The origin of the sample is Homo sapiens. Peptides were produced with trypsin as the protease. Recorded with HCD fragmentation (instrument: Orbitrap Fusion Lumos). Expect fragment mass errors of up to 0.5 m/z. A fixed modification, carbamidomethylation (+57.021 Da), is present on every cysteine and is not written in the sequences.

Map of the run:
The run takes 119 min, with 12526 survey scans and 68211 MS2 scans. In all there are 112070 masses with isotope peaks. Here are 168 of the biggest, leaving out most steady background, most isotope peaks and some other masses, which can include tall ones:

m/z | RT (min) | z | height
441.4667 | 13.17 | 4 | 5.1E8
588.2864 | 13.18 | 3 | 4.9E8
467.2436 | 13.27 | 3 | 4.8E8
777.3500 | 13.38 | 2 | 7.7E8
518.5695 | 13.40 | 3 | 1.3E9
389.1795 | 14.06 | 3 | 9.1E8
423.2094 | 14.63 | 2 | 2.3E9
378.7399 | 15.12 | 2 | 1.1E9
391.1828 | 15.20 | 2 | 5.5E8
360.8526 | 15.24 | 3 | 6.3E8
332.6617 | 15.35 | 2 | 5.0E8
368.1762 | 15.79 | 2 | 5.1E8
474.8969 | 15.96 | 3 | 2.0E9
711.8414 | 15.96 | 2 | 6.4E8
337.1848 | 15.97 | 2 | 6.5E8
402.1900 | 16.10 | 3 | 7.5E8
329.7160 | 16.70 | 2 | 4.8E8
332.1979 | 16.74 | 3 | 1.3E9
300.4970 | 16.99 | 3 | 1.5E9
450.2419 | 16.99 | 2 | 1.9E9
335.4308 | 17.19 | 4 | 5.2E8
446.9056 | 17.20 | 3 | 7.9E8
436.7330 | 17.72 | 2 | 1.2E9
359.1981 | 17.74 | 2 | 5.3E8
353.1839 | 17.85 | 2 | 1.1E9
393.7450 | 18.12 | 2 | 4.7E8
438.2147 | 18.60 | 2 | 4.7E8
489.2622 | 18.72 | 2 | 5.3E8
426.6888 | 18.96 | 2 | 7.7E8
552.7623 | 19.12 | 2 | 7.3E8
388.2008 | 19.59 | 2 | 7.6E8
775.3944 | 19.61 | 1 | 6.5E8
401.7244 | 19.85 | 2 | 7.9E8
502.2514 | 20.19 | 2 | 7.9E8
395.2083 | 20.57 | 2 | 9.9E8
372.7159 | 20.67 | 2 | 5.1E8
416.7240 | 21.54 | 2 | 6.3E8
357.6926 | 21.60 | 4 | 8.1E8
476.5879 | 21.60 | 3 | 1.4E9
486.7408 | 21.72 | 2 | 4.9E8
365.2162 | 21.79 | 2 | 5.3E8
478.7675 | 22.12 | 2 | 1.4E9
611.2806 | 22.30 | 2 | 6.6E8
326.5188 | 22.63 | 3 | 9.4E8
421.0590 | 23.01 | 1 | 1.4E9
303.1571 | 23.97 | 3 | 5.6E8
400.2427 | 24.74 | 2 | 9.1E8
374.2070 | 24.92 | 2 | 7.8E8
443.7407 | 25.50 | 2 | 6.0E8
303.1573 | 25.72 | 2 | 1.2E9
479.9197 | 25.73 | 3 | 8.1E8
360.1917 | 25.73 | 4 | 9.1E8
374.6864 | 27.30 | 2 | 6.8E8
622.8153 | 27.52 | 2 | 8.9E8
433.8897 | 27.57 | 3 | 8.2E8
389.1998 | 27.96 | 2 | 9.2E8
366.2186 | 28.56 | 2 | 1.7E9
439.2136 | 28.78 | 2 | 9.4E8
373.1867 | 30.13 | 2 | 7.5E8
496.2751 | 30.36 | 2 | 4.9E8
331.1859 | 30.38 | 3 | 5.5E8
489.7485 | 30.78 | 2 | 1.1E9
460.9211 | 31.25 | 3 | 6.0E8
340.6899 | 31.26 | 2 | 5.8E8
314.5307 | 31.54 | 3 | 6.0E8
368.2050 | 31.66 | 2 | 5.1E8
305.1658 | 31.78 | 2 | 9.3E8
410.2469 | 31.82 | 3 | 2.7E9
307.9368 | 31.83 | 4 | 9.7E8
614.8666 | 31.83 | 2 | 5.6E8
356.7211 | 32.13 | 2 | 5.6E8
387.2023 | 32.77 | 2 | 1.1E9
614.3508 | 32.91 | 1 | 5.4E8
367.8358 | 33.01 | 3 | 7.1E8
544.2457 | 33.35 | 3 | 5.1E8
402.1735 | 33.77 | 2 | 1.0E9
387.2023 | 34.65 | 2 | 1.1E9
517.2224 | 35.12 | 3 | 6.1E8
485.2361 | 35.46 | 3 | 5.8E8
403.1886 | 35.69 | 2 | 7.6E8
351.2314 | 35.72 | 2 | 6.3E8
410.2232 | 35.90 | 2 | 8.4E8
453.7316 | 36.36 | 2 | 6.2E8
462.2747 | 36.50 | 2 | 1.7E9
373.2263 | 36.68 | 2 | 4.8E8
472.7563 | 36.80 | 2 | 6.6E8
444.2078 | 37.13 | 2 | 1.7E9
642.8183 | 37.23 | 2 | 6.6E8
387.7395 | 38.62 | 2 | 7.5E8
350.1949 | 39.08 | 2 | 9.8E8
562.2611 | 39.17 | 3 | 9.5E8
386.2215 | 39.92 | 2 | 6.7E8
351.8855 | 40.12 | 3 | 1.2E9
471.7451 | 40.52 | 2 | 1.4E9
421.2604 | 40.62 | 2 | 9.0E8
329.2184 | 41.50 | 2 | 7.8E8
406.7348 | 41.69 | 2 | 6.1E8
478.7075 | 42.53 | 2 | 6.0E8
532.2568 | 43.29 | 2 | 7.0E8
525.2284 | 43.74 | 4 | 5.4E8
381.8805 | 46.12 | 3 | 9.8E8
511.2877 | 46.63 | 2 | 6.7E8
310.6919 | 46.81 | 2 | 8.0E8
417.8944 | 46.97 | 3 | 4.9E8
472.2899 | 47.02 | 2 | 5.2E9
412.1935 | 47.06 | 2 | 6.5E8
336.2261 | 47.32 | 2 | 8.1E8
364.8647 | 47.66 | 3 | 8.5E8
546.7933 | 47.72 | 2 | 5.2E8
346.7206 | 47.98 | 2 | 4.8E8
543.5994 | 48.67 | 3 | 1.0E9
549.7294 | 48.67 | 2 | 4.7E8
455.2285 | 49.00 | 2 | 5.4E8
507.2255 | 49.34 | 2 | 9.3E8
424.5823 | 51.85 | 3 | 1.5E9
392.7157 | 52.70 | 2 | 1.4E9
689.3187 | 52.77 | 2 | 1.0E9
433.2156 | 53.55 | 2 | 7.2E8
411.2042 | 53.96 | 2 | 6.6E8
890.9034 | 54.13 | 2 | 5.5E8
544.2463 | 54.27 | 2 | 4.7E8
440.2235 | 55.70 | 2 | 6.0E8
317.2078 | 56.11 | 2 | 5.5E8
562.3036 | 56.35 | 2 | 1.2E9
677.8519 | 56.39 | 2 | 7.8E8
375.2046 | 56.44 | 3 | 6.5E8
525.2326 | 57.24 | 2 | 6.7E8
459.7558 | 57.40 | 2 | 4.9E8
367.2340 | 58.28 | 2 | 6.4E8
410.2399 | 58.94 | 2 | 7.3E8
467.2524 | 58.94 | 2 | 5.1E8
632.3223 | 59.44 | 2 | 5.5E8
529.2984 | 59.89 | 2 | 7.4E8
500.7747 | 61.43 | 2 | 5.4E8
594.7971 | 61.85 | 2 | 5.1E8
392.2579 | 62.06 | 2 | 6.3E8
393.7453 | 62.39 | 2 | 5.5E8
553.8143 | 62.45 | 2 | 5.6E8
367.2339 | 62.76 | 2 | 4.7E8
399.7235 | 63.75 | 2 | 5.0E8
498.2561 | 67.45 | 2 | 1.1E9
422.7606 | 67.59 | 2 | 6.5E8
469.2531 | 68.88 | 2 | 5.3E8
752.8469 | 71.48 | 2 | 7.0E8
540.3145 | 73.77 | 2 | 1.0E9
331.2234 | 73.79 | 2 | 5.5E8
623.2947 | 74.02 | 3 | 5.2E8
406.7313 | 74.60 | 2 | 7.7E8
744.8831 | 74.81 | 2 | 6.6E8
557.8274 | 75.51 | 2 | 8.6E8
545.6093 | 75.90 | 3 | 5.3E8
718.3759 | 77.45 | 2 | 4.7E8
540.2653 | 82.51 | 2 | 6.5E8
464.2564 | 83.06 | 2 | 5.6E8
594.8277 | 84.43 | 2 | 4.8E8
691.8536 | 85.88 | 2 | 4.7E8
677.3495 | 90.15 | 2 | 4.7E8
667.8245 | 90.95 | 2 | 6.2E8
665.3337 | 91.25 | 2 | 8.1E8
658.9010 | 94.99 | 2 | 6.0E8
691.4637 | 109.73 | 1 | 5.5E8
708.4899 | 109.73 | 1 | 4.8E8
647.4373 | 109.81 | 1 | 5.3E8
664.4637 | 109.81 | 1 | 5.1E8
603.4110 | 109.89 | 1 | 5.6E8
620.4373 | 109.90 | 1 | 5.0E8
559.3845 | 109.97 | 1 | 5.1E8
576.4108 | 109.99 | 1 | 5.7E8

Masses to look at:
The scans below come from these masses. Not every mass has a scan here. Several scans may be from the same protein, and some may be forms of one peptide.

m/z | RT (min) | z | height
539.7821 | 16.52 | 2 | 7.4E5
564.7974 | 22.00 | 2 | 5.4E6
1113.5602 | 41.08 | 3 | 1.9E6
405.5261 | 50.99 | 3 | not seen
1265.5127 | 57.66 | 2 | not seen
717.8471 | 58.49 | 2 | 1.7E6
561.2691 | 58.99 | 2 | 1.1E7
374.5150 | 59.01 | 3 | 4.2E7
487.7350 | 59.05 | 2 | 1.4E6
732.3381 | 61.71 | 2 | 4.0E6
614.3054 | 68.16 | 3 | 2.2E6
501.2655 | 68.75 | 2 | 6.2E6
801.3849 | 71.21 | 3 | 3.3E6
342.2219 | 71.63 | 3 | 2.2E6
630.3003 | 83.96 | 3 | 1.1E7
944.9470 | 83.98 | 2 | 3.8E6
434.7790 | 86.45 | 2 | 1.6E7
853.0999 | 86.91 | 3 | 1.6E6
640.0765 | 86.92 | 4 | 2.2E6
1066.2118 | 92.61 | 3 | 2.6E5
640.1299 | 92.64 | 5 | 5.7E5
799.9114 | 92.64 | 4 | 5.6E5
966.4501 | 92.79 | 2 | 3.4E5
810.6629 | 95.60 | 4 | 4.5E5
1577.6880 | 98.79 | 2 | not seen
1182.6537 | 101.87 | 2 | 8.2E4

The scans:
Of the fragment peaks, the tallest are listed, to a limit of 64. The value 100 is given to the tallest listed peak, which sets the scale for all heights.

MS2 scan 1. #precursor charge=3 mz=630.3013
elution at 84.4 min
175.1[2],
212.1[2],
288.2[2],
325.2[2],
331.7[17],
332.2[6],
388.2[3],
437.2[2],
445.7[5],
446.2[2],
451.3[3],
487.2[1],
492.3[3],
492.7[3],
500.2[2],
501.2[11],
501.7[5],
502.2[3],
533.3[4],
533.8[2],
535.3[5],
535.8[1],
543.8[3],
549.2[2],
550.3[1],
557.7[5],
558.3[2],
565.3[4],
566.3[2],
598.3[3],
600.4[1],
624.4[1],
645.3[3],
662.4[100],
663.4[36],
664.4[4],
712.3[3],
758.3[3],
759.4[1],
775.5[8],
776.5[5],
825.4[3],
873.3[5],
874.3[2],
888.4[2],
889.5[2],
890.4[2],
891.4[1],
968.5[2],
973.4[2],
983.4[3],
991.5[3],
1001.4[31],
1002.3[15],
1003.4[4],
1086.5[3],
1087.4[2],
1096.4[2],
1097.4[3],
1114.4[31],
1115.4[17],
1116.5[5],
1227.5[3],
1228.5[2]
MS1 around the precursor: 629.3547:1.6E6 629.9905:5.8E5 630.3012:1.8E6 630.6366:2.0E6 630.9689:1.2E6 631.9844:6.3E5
Possible identities: {"SGMSHEEDQLIPNLYR": "high"}
Protein: Pre-mRNA-processing-splicing factor 8 (PRPF8, Q6P2Q9)
Peak annotations:
y1	175.1
y5++	331.7
y6++	388.2
y3	451.3
b9-H2O++	492.3
b5	500.2
b9++	501.2
y4	565.3
y5-NH3	645.3
y5	662.4
y5 M+1	663.4
b7	758.3
b7 M+1	759.4
y6	775.5
b8	873.3
b8 M+1	874.3
y7	888.4
y7 M+1	889.5
b9-H2O	983.4
b9	1001.4
b9 M+1	1002.3
b10-NH3	1097.4
b10	1114.4
b10 M+1	1115.4
b11	1227.5
b11 M+1	1228.5

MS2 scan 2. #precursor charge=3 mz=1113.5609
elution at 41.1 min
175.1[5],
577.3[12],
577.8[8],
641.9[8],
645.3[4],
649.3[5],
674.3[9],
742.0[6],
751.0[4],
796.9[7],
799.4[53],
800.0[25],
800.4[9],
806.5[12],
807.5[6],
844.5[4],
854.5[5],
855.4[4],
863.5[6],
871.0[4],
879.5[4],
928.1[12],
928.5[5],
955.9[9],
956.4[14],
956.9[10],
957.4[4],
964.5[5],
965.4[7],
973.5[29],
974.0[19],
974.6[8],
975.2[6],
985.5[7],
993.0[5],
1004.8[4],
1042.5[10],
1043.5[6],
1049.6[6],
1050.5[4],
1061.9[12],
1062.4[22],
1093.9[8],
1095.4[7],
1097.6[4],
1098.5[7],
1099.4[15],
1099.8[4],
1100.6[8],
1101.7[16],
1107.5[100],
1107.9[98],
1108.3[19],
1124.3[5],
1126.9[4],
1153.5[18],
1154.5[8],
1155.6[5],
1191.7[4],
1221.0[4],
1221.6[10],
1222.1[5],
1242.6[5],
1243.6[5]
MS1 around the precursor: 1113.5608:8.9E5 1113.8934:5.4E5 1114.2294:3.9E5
Possible identities: {"GPPRPRPAPAVGEAEDKENQQATSGPNQPSVR as its M+1 isotope": "low"}
Protein: Y-box-binding protein 3 (YBX3, P16989), if the peptide is right
Peak annotations:
y1	175.1
b12++	577.3
b13++	641.9
b16++	799.4
y8	854.5
b17++	863.5
y16++	871.0
b18++	928.1
y18++	993.0
y10	1042.5
y10 M+1	1043.5
y30+++	1061.9
prec-H2O+++	1107.5
b12	1153.5
b12 M+1	1154.5
b24++	1242.6

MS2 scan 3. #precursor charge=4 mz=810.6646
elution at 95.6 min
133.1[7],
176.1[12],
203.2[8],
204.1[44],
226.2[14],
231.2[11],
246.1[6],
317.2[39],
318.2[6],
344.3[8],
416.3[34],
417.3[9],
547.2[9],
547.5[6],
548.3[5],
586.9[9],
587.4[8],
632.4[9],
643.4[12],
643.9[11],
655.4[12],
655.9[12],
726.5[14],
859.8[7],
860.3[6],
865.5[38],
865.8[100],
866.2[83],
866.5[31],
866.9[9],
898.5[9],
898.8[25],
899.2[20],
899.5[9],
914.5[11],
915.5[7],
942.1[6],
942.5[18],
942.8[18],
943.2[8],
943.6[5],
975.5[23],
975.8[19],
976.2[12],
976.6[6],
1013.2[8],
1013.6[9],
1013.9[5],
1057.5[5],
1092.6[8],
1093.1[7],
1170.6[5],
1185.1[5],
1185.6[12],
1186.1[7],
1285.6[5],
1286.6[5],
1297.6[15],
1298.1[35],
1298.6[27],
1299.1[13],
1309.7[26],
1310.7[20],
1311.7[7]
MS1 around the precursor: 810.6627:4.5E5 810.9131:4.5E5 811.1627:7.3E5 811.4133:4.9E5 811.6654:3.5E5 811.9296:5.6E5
Possible identities: {"(carb)-CIVMVPQWGTHQTVHLPGQLPQHEYLK": "low"}
Protein: Pre-mRNA-processing-splicing factor 8 (PRPF8, Q6P2Q9), if the peptide is right
Peak annotations:
a1	176.1
b1	204.1
b2	317.2
b3	416.3
b3 M+1	417.3
b4	547.2
y15+++	587.4
y11++	655.4
y22+++	865.8
y23+++	898.8
y7	914.5
y7 M+1	915.5
y24+++	942.5
y25+++	975.5
y17++ or y26+++	1013.2
b8	1057.5
y19++	1092.6
y20++	1185.6
y22++	1298.1
y11	1309.7
y11 M+1	1310.7

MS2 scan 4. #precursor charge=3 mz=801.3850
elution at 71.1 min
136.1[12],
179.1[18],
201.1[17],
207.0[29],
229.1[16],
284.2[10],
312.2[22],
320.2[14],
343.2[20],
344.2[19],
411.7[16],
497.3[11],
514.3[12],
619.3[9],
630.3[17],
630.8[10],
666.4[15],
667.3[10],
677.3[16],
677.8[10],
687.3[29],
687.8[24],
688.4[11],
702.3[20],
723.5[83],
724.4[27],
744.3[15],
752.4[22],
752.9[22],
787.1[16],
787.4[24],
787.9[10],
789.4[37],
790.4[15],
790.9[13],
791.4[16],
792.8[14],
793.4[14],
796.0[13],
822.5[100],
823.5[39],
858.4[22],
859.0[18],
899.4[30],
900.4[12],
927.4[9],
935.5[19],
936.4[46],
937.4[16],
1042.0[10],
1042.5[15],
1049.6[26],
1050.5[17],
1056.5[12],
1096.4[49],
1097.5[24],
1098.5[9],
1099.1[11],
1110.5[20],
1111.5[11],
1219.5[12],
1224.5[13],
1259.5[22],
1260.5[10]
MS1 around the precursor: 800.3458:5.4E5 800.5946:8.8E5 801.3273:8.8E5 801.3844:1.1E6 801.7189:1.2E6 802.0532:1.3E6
Possible identities: {"(carb)-YLTEHPDPNNENIVGYNNKK": "fairly high"}
Protein: Pre-mRNA-processing-splicing factor 8 (PRPF8, Q6P2Q9)
Peak annotations:
Y immonium	136.1
a1	179.1
b1	207.0
b2	320.2
y7++	411.7
y5	666.4
b11++	677.3
b5	687.3
y6	723.5
y6 M+1	724.4
y13++	752.4
b13++	790.9
y7	822.5
y7 M+1	823.5
y15++	858.4
b7	899.4
b7 M+1	900.4
y16++	927.4
y8	935.5
y18++	1042.5
y9	1049.6
y9 M+1	1050.5
b9	1110.5
b9 M+1	1111.5
b10	1224.5

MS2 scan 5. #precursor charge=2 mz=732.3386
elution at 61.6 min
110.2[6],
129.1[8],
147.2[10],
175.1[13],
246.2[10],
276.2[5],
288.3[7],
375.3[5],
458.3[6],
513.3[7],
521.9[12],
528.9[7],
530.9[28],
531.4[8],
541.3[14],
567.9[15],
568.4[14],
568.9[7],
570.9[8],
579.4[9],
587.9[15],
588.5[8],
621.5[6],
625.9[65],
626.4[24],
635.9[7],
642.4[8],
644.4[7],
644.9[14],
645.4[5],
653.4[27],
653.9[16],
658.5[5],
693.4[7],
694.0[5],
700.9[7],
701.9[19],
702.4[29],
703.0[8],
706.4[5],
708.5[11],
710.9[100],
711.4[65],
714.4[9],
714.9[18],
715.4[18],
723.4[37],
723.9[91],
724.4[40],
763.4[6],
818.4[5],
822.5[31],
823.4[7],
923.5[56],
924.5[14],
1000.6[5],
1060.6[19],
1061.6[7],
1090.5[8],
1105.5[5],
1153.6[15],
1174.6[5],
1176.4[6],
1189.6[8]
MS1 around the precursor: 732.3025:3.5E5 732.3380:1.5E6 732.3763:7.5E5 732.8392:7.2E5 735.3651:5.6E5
Possible identities: {"(carb)-DMNHTNSYGIIR": "medium"}
Protein: Pre-mRNA-processing-splicing factor 8 (PRPF8, Q6P2Q9), if the peptide is right
Peak annotations:
H immonium	110.2
y1	175.1
y2	288.3
y4	458.3
a4	513.3
y9-H2O++	521.9
y9++	530.9
b4	541.3
y10++	587.9
y5	621.5
b5	642.4
y11-H2O++	644.4
y11++	653.4
y6	708.5
prec-H2O++	723.4
y7	822.5
y7 M+1	823.4
y8	923.5
y8 M+1	924.5
y9	1060.6
y9 M+1	1061.6
y10	1174.6
b10	1176.4

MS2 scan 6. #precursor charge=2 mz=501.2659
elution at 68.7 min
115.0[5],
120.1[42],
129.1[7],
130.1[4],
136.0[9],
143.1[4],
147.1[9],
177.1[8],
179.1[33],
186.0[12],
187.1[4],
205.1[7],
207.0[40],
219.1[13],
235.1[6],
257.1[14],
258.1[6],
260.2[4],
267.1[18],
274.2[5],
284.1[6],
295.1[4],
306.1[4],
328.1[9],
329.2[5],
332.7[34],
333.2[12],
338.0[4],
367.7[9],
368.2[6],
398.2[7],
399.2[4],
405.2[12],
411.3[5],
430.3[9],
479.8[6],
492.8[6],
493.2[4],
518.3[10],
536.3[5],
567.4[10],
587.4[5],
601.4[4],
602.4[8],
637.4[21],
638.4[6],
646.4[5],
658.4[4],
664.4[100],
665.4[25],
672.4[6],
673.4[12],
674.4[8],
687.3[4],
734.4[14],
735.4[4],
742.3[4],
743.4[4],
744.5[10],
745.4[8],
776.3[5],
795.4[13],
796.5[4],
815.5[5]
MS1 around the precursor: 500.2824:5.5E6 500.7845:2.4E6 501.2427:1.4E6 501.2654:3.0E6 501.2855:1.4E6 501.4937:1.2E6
Possible identities: {"(carb)-YMPHAVLK": "fairly high"}
Protein: Pre-mRNA-processing-splicing factor 8 (PRPF8, Q6P2Q9)
Peak annotations:
y1-H2O	129.1
Y immonium	136.0
y1	147.1
a1	179.1
b1	207.0
y2	260.2
y5++	284.1
y6++	332.7
b2	338.0
y7++	398.2
y4	430.3
y5	567.4
y6-H2O	646.4
y6	664.4
y6 M+1	665.4
b6	742.3
y7	795.4
y7 M+1	796.5

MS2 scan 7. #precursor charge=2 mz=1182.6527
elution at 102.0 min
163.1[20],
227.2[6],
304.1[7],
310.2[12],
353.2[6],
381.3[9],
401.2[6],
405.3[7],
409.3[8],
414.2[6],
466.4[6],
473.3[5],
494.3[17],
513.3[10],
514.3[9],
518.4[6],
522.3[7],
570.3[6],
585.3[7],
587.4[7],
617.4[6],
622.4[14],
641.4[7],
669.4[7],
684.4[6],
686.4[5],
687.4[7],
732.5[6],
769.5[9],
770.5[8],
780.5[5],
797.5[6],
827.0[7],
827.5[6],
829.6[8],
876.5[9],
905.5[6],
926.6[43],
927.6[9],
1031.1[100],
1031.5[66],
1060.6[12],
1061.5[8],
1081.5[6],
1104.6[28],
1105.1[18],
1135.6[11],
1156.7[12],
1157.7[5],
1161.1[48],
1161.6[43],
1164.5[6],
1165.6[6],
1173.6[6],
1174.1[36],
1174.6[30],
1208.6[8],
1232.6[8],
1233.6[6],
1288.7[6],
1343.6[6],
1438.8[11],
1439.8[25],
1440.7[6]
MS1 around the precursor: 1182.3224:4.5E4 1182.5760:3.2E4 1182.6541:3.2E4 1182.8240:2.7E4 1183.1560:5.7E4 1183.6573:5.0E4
Possible identities: {"(carb)-LFPPWIKPADTEPPPLLVYK": "fairly high"}
Protein: Pre-mRNA-processing-splicing factor 8 (PRPF8, Q6P2Q9)
Peak annotations:
b2	304.1
y2	310.2
b3	401.2
y3	409.3
y4	522.3
y5-H2O	617.4
b5	684.4
y6	732.5
a6	769.5
b6-NH3	780.5
b6	797.5
y7	829.6
y8	926.6
y8 M+1	927.6
y18++	1031.1
y19++	1104.6
y10	1156.7
y10 M+1	1157.7
prec-H2O++	1173.6
prec-NH3++	1174.6
b10	1208.6
b12	1438.8
y13	1439.8
y13 M+1	1440.7

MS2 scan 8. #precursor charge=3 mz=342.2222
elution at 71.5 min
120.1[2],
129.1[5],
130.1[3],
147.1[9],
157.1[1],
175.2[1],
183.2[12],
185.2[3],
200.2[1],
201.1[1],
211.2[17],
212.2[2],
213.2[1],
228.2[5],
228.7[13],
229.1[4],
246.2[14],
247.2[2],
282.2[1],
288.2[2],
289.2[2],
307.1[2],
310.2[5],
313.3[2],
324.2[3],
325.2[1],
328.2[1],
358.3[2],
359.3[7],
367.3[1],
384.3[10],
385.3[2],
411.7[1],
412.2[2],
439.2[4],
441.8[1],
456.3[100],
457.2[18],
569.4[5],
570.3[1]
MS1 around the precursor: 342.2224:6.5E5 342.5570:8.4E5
Possible identities: {"RALDIPLVK": "high"}
Protein: Pre-mRNA-processing-splicing factor 8 (PRPF8, Q6P2Q9)
Peak annotations:
y1	147.1
b2-NH3	211.2
b4++ or y4++	228.7
y2	246.2
a3	313.3
b3-NH3	324.2
y3	359.3
b4 or y4	456.3

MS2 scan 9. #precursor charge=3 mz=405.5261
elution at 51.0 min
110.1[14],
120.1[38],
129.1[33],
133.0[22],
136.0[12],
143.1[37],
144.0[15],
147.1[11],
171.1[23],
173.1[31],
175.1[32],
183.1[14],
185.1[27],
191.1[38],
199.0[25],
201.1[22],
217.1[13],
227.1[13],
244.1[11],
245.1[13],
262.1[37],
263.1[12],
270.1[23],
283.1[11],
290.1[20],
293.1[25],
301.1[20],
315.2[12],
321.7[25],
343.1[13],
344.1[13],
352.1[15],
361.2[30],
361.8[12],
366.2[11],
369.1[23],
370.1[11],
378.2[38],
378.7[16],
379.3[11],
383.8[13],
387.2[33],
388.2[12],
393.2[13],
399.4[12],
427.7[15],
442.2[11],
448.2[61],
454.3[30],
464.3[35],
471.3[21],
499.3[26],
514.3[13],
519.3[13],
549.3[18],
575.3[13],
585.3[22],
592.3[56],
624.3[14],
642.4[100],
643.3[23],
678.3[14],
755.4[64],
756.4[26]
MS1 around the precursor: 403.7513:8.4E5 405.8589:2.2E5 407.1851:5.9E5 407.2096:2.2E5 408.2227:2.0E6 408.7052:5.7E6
Possible identities: {"DTKM(ox)SFQWR": "medium", "TGFSSSQAWSR as its M+1 isotope": "very low"}
Different peptides fit this precursor.
Protein: Protein DPCD (DPCD, Q9BVM2), if the peptide is right
Peak annotations, assuming the first:
F immonium	120.1
b3++	173.1
y1	175.1
b2-H2O	199.0
b2	217.1
b5++	290.1
y2-H2O	343.1
y2	361.2
b7++	427.7
y3-H2O	471.3

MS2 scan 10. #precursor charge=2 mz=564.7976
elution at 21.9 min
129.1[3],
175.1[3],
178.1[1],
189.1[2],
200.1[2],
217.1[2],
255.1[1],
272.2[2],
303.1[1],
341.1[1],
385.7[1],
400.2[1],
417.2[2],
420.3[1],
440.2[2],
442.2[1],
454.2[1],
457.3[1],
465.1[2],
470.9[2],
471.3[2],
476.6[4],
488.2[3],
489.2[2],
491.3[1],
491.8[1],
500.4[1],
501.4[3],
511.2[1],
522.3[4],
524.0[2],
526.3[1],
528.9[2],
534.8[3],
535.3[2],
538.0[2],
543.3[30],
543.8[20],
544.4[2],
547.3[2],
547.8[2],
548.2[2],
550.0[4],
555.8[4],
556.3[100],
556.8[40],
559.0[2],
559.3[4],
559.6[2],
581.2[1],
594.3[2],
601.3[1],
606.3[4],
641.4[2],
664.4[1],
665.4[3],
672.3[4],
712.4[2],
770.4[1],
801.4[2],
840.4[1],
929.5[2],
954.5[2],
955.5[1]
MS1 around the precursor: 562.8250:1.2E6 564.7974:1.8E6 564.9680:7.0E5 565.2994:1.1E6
Possible identities: {"(carb)-RQEAIAQNR": "fairly high"}
Protein: Pre-mRNA-processing-splicing factor 8 (PRPF8, Q6P2Q9)
Peak annotations:
y1	175.1
y4	488.2
prec-H2O++	555.8
b5	641.4
y6	672.3
y8	929.5

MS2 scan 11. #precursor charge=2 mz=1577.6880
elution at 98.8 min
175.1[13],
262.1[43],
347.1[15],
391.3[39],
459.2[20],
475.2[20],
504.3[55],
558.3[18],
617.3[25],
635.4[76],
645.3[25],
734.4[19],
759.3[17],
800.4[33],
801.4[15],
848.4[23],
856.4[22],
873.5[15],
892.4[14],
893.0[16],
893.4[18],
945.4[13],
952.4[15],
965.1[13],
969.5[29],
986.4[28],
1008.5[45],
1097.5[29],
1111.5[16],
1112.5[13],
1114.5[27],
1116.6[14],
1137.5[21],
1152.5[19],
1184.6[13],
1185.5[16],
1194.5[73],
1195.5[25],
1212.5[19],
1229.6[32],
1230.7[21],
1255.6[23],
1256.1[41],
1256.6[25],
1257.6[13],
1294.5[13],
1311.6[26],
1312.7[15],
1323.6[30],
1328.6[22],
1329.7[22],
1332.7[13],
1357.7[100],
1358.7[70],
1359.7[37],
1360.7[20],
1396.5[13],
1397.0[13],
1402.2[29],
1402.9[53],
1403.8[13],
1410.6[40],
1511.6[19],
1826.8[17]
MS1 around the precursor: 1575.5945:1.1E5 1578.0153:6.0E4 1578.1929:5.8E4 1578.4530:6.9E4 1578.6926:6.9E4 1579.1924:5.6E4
Possible identities: {"WCQGINNLQDVWETSEGECNVMLESR": "high"}
Protein: Pre-mRNA-processing-splicing factor 8 (PRPF8, Q6P2Q9)
Peak annotations:
y1	175.1
y2	262.1
b2	347.1
y3	391.3
b3	475.2
y4	504.3
a5 or y5-H2O	617.3
y5	635.4
b5	645.3
y6	734.4
b6	759.3
y7	848.4
b7-NH3	856.4
b7	873.5
b8-NH3	969.5
b8	986.4
y8	1008.5
b9-NH3	1097.5
b9	1114.5
y9	1137.5
y10	1194.5
y10 M+1	1195.5
b10-NH3	1212.5
b10	1229.6
b10 M+1	1230.7
y21++	1255.6
b11-NH3	1311.6
b11-NH3 M+1	1312.7
y11	1323.6
b11	1328.6
b11 M+1	1329.7
y12	1410.6
y13	1511.6
y15	1826.8

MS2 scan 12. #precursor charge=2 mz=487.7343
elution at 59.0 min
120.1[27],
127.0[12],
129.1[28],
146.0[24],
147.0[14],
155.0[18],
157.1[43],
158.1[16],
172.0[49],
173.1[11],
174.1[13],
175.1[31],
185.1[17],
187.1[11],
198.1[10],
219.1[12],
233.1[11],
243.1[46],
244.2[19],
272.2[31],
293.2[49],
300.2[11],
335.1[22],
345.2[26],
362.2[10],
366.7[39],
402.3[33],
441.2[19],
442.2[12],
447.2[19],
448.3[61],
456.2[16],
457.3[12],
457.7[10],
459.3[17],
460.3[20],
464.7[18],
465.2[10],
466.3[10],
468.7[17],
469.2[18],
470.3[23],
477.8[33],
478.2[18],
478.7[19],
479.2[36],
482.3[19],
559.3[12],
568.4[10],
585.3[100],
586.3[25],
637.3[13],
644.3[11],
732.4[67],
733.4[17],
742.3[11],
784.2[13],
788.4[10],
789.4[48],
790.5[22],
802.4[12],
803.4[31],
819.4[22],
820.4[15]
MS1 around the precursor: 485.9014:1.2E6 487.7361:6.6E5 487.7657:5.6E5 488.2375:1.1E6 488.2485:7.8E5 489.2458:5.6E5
Possible identities: {"GNAFHLCR": "high"}
Protein: Pre-mRNA-processing-splicing factor 8 (PRPF8, Q6P2Q9)
Peak annotations:
F immonium	120.1
b2-NH3	155.0
y1-H2O	157.1
b2	172.0
y1	175.1
b3	243.1
y4++	293.2
y2	335.1
y5++	366.7
y6++	402.3
y3	448.3
y7++	459.3
y4	585.3
y4 M+1	586.3
y5	732.4
y5 M+1	733.4
y6	803.4

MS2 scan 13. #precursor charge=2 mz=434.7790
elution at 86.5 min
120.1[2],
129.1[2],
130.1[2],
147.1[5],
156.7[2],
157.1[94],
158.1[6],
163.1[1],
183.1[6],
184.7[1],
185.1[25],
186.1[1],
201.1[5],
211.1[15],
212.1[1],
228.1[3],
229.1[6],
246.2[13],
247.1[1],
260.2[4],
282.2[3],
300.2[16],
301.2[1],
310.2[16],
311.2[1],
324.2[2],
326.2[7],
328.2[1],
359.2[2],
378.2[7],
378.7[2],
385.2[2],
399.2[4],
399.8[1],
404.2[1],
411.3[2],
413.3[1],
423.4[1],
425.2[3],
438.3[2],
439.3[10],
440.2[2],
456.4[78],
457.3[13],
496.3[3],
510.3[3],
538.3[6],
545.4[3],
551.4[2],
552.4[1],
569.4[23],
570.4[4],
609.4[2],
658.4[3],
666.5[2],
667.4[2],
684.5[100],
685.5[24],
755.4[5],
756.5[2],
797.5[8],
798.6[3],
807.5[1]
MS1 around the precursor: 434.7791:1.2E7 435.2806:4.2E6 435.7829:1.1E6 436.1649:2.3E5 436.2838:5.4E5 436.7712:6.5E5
Compared with scan 8, this peptide measures about 156.10 Da lighter. The peaks in common include that scan's y1, y2 and y3.
Possible identities: {"ALDIPLVK": "high"}
Protein: Pre-mRNA-processing-splicing factor 8 (PRPF8, Q6P2Q9)
Peak annotations:
y1-NH3	130.1
y1	147.1
a2	157.1
b2	185.1
y2-H2O	228.1
y2	246.2
b3-H2O	282.2
b3	300.2
y3	359.2
y7++	399.2
y4-NH3	439.3
y4-NH3 M+1	440.2
y4	456.4
y4 M+1	457.3
b5	510.3
y5	569.4
y5 M+1	570.4
y6-H2O	666.5
y6-NH3	667.4
y6	684.5
y6 M+1	685.5
y7	797.5
y7 M+1	798.6

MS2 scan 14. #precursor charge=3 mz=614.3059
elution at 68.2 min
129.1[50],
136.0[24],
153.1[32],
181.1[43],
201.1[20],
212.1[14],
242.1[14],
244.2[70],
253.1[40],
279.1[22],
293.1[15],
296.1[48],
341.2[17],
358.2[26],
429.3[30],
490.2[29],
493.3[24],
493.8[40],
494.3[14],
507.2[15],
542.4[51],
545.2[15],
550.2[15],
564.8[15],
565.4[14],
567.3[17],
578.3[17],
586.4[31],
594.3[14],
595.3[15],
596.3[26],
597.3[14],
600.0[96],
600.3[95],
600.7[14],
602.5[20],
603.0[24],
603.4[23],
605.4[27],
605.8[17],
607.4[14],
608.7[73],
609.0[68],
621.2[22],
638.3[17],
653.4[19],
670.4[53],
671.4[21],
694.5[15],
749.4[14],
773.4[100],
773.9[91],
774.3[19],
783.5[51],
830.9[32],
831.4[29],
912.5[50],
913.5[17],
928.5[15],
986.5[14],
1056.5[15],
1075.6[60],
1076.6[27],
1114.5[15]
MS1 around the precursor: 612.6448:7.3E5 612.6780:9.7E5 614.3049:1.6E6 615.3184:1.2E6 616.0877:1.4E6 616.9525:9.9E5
Possible identities: {"(carb)-HDPNMKYELQLANPK": "fairly high"}
Protein: Pre-mRNA-processing-splicing factor 8 (PRPF8, Q6P2Q9)
Peak annotations:
y1-H2O	129.1
Y immonium	136.0
a1	153.1
b1	181.1
y2	244.2
b2	296.1
y3-NH3	341.2
y3	358.2
y4	429.3
b4-NH3	490.2
b4	507.2
y5	542.4
b9++	586.4
y10++	602.5
prec-H2O+++	608.7
b5-NH3	621.2
b5	638.3
y6-NH3	653.4
y6	670.4
y6 M+1	671.4
b6-NH3	749.4
y13++	773.4
y7	783.5
y14++	830.9
y8	912.5
y8 M+1	913.5
y9	1075.6
y9 M+1	1076.6

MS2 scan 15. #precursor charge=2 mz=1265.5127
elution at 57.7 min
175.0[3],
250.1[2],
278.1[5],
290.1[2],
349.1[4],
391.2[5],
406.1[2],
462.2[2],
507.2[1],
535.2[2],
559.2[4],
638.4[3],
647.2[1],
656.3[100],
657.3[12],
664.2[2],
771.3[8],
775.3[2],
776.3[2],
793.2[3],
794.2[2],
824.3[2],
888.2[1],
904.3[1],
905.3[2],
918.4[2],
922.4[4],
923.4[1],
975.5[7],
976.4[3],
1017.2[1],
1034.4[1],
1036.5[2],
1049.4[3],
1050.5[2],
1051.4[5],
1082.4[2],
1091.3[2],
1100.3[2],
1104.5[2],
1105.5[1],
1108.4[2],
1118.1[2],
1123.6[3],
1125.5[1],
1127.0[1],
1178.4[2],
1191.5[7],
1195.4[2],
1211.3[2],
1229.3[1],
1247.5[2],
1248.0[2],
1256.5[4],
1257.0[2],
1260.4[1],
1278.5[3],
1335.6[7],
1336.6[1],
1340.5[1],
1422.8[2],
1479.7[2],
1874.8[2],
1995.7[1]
Possible identities: {"NYAGEEEEEGSGSSEGFDPPATDR": "high"}
Protein: Y-box-binding protein 3 (YBX3, P16989)
Peak annotations:
y1	175.0
a2	250.1
b2	278.1
b3	349.1
y3	391.2
b4	406.1
y4	462.2
b5	535.2
y5	559.2
y6-H2O	638.4
b6-NH3	647.2
y6	656.3
y6 M+1	657.3
b6	664.2
y7	771.3
b7-H2O	775.3
b7-NH3	776.3
b7	793.2
b7 M+1	794.2
b8-H2O	904.3
b8-NH3	905.3
y8	918.4
b8	922.4
b8 M+1	923.4
y9	975.5
y9 M+1	976.4
b9	1051.4
y21-H2O++	1082.4
b10-NH3	1091.3
y10	1104.5
y10 M+1	1105.5
b10	1108.4
b11-NH3	1178.4
y11	1191.5
prec-H2O++	1256.5
y12	1278.5
y13	1335.6
y13 M+1	1336.6
y15	1479.7

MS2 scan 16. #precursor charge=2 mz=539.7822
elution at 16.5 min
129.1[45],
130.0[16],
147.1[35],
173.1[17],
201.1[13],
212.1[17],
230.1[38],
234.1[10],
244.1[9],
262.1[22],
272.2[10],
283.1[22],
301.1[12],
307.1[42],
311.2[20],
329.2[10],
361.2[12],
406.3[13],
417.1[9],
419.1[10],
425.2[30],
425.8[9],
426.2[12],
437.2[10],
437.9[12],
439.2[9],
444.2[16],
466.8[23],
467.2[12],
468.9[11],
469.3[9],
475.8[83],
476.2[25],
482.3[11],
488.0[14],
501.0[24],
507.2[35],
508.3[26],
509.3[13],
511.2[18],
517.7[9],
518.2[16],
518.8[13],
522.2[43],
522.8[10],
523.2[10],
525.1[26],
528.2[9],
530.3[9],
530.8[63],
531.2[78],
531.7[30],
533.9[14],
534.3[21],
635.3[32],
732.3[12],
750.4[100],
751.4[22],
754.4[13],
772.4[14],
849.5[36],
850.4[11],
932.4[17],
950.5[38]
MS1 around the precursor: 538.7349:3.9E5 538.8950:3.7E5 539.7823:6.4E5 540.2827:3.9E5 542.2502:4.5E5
Possible identities: {"GATVDKTVCK": "high"}
Protein: Pre-mRNA-processing-splicing factor 8 (PRPF8, Q6P2Q9)
Peak annotations:
b2	129.1
y1	147.1
b3-H2O	212.1
b3	230.1
a4	301.1
y2	307.1
b4-H2O	311.2
b4	329.2
y3	406.3
y7++	425.2
b5	444.2
y8++	475.8
y4	507.2
y9++	511.2
prec-H2O++	531.2
y5	635.3
y6-H2O	732.3
y6	750.4
y6 M+1	751.4
b8-H2O	754.4
b8	772.4
y7	849.5
y7 M+1	850.4
b9	932.4
y8	950.5

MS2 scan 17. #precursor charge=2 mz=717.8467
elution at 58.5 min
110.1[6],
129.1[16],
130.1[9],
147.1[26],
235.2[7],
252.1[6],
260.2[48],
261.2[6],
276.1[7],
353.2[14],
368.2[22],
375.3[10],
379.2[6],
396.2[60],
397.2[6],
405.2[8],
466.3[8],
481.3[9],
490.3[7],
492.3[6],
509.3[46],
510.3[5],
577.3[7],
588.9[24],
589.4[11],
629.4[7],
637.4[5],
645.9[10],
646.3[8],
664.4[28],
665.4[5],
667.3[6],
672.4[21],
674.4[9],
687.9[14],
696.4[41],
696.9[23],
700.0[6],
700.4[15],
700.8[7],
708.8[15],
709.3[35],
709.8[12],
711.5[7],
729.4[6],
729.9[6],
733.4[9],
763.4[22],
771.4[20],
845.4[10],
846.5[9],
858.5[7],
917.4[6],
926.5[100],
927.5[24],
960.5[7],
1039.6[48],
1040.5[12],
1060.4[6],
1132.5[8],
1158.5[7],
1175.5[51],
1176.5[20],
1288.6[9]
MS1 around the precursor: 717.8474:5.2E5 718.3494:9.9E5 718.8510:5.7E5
Possible identities: {"(carb)-TNHIYVSSDDIK": "fairly high"}
Protein: Pre-mRNA-processing-splicing factor 8 (PRPF8, Q6P2Q9)
Peak annotations:
H immonium	110.1
y1-H2O	129.1
y1	147.1
y2	260.2
a3	368.2
y3	375.3
b3-NH3	379.2
b3	396.2
b3 M+1	397.2
a4	481.3
y4	490.3
b4-NH3	492.3
b4	509.3
b4 M+1	510.3
y5	577.3
y10++	588.9
y11++	645.9
y6-H2O	646.3
y6	664.4
y6 M+1	665.4
b5	672.4
prec-H2O++	708.8
y7	763.4
b6	771.4
b7	858.5
a8	917.4
y8	926.5
y9	1039.6
y9 M+1	1040.5
b9	1060.4
b10-NH3	1158.5
b10	1175.5
b10 M+1	1176.5
b11	1288.6

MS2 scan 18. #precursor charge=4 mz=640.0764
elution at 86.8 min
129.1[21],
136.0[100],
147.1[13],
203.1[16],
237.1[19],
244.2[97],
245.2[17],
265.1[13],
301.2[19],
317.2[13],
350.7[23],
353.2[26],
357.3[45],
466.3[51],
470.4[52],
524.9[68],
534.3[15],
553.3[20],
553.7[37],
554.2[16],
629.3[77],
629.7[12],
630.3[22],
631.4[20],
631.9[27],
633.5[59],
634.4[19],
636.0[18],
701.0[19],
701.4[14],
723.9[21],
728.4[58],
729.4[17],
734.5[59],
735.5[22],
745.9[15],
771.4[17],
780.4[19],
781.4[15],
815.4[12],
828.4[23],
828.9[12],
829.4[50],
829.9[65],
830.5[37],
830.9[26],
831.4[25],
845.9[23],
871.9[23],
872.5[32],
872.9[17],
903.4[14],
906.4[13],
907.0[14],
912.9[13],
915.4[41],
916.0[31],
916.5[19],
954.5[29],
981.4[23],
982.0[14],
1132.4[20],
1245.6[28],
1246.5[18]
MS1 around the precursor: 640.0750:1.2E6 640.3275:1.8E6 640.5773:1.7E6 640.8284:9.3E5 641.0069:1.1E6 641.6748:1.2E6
Possible identities: {"TNHIYVSSDDIKETGYTYILPK": "high"}
Protein: Pre-mRNA-processing-splicing factor 8 (PRPF8, Q6P2Q9)
Peak annotations:
y1-H2O	129.1
Y immonium	136.0
y1	147.1
y2	244.2
y5++	317.2
b3	353.2
y3	357.3
b4	466.3
y4	470.4
b5	629.3
y5	633.5
y5 M+1	634.4
b6	728.4
b6 M+1	729.4
y6	734.5
y6 M+1	735.5
y13++	771.4
b7	815.4
y14++	828.4
y15++	871.9
b16-H2O++	903.4
y16++	915.4
y8	954.5
b10	1132.4
b11	1245.6
b11 M+1	1246.5

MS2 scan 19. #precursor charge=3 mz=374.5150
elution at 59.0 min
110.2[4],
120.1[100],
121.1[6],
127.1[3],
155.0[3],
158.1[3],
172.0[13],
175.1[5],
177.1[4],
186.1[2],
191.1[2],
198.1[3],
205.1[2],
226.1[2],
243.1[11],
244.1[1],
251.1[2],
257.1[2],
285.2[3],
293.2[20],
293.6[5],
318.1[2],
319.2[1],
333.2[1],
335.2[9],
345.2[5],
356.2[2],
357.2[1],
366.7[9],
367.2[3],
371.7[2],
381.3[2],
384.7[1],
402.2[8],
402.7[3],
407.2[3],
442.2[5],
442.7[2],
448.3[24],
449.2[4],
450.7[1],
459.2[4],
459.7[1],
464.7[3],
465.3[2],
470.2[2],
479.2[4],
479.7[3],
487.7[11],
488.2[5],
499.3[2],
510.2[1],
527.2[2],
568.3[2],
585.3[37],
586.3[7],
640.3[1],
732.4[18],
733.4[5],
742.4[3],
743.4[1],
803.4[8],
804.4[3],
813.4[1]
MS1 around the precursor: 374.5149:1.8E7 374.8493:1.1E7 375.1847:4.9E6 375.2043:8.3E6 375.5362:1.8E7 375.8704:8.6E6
Compared with scan 12, the neutral mass is about 147.07 Da heavier. The peaks in common include scan 12's y3, y4, y4++, y5, y5++, y6, y6++ and y7++.
Possible identities: {"FGNAFHLCR": "high"}
Protein: Pre-mRNA-processing-splicing factor 8 (PRPF8, Q6P2Q9)
Peak annotations:
H immonium	110.2
F immonium	120.1
y1	175.1
a2	177.1
b2	205.1
y4++	293.2
y2	335.2
y5++	366.7
y6++	402.2
y3	448.3
y3 M+1	449.2
y7++	459.2
y8++	487.7
y4-NH3	568.3
y4	585.3
y4 M+1	586.3
y5	732.4
y5 M+1	733.4
y6	803.4
y6 M+1	804.4

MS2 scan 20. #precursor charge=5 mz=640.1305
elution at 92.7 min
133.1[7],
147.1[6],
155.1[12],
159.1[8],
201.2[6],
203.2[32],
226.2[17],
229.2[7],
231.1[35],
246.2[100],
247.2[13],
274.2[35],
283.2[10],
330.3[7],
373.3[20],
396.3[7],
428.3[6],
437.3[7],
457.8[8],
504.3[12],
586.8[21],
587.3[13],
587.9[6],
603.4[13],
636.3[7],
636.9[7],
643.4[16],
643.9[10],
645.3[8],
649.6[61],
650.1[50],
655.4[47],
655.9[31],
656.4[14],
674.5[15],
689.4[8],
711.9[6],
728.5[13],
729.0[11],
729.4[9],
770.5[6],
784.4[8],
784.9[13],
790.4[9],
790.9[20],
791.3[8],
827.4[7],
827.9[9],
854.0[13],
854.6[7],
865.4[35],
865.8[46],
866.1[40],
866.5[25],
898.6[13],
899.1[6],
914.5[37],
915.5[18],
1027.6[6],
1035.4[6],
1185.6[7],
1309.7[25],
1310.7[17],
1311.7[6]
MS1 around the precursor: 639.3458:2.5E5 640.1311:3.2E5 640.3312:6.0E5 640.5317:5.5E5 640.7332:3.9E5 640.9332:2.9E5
Possible identities: {"CIVMVPQWGTHQTVHLPGQLPQHEYLK": "high"}
Protein: Pre-mRNA-processing-splicing factor 8 (PRPF8, Q6P2Q9)
Peak annotations:
a1	133.1
y1	147.1
W immonium	159.1
a2	246.2
b2	274.2
b3	373.3
y7++	457.8
b4	504.3
b5	603.4
prec-H2O^5	636.9
b11++ or y11++	655.4
y5	689.4
y12++	711.9
y19+++	728.5
y20+++	790.4
y22+++	865.8
y23+++	898.6
y7	914.5
y7 M+1	915.5
y8	1027.6
y11 or b11	1309.7

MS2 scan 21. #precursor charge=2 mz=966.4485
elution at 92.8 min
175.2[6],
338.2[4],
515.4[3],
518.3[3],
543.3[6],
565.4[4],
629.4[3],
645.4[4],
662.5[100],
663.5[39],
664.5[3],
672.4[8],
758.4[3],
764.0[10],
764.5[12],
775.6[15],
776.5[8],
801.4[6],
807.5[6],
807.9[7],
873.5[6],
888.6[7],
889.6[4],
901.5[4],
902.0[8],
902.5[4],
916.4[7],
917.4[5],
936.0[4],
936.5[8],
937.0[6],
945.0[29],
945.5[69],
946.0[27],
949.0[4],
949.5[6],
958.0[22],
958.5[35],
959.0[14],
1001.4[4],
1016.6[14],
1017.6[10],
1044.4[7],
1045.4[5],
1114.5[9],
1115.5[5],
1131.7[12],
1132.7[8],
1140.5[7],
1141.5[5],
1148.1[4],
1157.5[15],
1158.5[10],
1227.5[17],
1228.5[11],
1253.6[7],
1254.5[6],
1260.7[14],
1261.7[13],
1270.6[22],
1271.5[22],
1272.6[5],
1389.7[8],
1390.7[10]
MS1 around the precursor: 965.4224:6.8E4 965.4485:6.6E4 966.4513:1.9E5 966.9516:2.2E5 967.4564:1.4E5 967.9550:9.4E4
Relative to scan 1, this peptide measures about 43.00 Da heavier. The peaks in common include that scan's y1, y4, y5, y6 and y7. Shifted by that mass: that scan's b5 to 543.3, b7 to 801.4, b8 to 916.4, b9 to 1044.4, b10 to 1157.5.
Possible identities: {"(carb)-SGMSHEEDQLIPNLYR": "medium"}
Protein: Pre-mRNA-processing-splicing factor 8 (PRPF8, Q6P2Q9), if the peptide is right
Peak annotations:
y1	175.2
y2	338.2
a5	515.4
b5	543.3
y4	565.4
y5-NH3	645.4
y5	662.5
y5 M+1	663.5
b6	672.4
y6-NH3	758.4
y12++	764.0
y6	775.6
y6 M+1	776.5
b7	801.4
y13++	807.5
y7	888.6
y7 M+1	889.6
y15++	901.5
b8	916.4
b8 M+1	917.4
y8	1016.6
y8 M+1	1017.6
b9	1044.4
b9 M+1	1045.4
y9	1131.7
y9 M+1	1132.7
b10-NH3	1140.5
b10-NH3 M+1	1141.5
b10	1157.5
b10 M+1	1158.5
b11-NH3	1253.6
b11-NH3 M+1	1254.5
y10	1260.7
y10 M+1	1261.7
b11	1270.6
b11 M+1	1271.5
y11	1389.7

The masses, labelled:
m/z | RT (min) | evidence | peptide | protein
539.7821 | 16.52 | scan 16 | GATVDKTVCK | PRPF8
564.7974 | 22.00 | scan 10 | (carb)-RQEAIAQNR | PRPF8
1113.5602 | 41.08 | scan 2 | GPPRPRPAPAVGEAEDKENQQATSGPNQPSVR as its M+1 isotope (only a guess) | YBX3, if the peptide is right
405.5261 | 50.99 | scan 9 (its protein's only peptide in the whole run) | DTKM(ox)SFQWR (uncertain) | DPCD, if the peptide is right (rests on one peptide)
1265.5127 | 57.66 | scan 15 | NYAGEEEEEGSGSSEGFDPPATDR | YBX3
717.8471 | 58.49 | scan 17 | (carb)-TNHIYVSSDDIK | PRPF8
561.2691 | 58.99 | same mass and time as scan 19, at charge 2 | FGNAFHLCR | PRPF8
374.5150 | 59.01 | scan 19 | FGNAFHLCR | PRPF8
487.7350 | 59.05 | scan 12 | GNAFHLCR | PRPF8
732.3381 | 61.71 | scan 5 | (carb)-DMNHTNSYGIIR (uncertain) | PRPF8, if the peptide is right
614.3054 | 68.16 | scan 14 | (carb)-HDPNMKYELQLANPK | PRPF8
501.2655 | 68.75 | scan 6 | (carb)-YMPHAVLK | PRPF8
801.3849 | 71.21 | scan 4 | (carb)-YLTEHPDPNNENIVGYNNKK | PRPF8
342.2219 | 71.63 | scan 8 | RALDIPLVK | PRPF8
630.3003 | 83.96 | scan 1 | SGMSHEEDQLIPNLYR | PRPF8
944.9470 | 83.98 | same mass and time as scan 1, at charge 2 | SGMSHEEDQLIPNLYR | PRPF8
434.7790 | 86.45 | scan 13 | ALDIPLVK | PRPF8
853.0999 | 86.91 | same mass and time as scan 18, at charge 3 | TNHIYVSSDDIKETGYTYILPK | PRPF8
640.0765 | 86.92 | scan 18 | TNHIYVSSDDIKETGYTYILPK | PRPF8
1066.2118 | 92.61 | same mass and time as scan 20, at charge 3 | CIVMVPQWGTHQTVHLPGQLPQHEYLK | PRPF8
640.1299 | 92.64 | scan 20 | CIVMVPQWGTHQTVHLPGQLPQHEYLK | PRPF8
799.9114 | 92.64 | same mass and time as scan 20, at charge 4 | CIVMVPQWGTHQTVHLPGQLPQHEYLK | PRPF8
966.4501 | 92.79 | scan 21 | (carb)-SGMSHEEDQLIPNLYR (uncertain) | PRPF8, if the peptide is right
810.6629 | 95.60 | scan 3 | (carb)-CIVMVPQWGTHQTVHLPGQLPQHEYLK (only a guess) | PRPF8, if the peptide is right
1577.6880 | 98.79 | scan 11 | WCQGINNLQDVWETSEGECNVMLESR | PRPF8
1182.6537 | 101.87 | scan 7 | (carb)-LFPPWIKPADTEPPPLLVYK | PRPF8

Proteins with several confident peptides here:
- Scans 1, 4, 6, 7, 8, 10, 11, 12, 13, 14, 16, 17, 18, 19 and 20: 15 peptides of Pre-mRNA-processing-splicing factor 8 (PRPF8, Q6P2Q9). These scans cover residues 94-101, 420-428, 540-548, 764-773, 935-980, 1113-1132, 1355-1370, 1393-1401, 2087-2108, 2144-2170 and 2288-2302 of its 2335 residues. Scans 3, 5 and 21 may belong here too.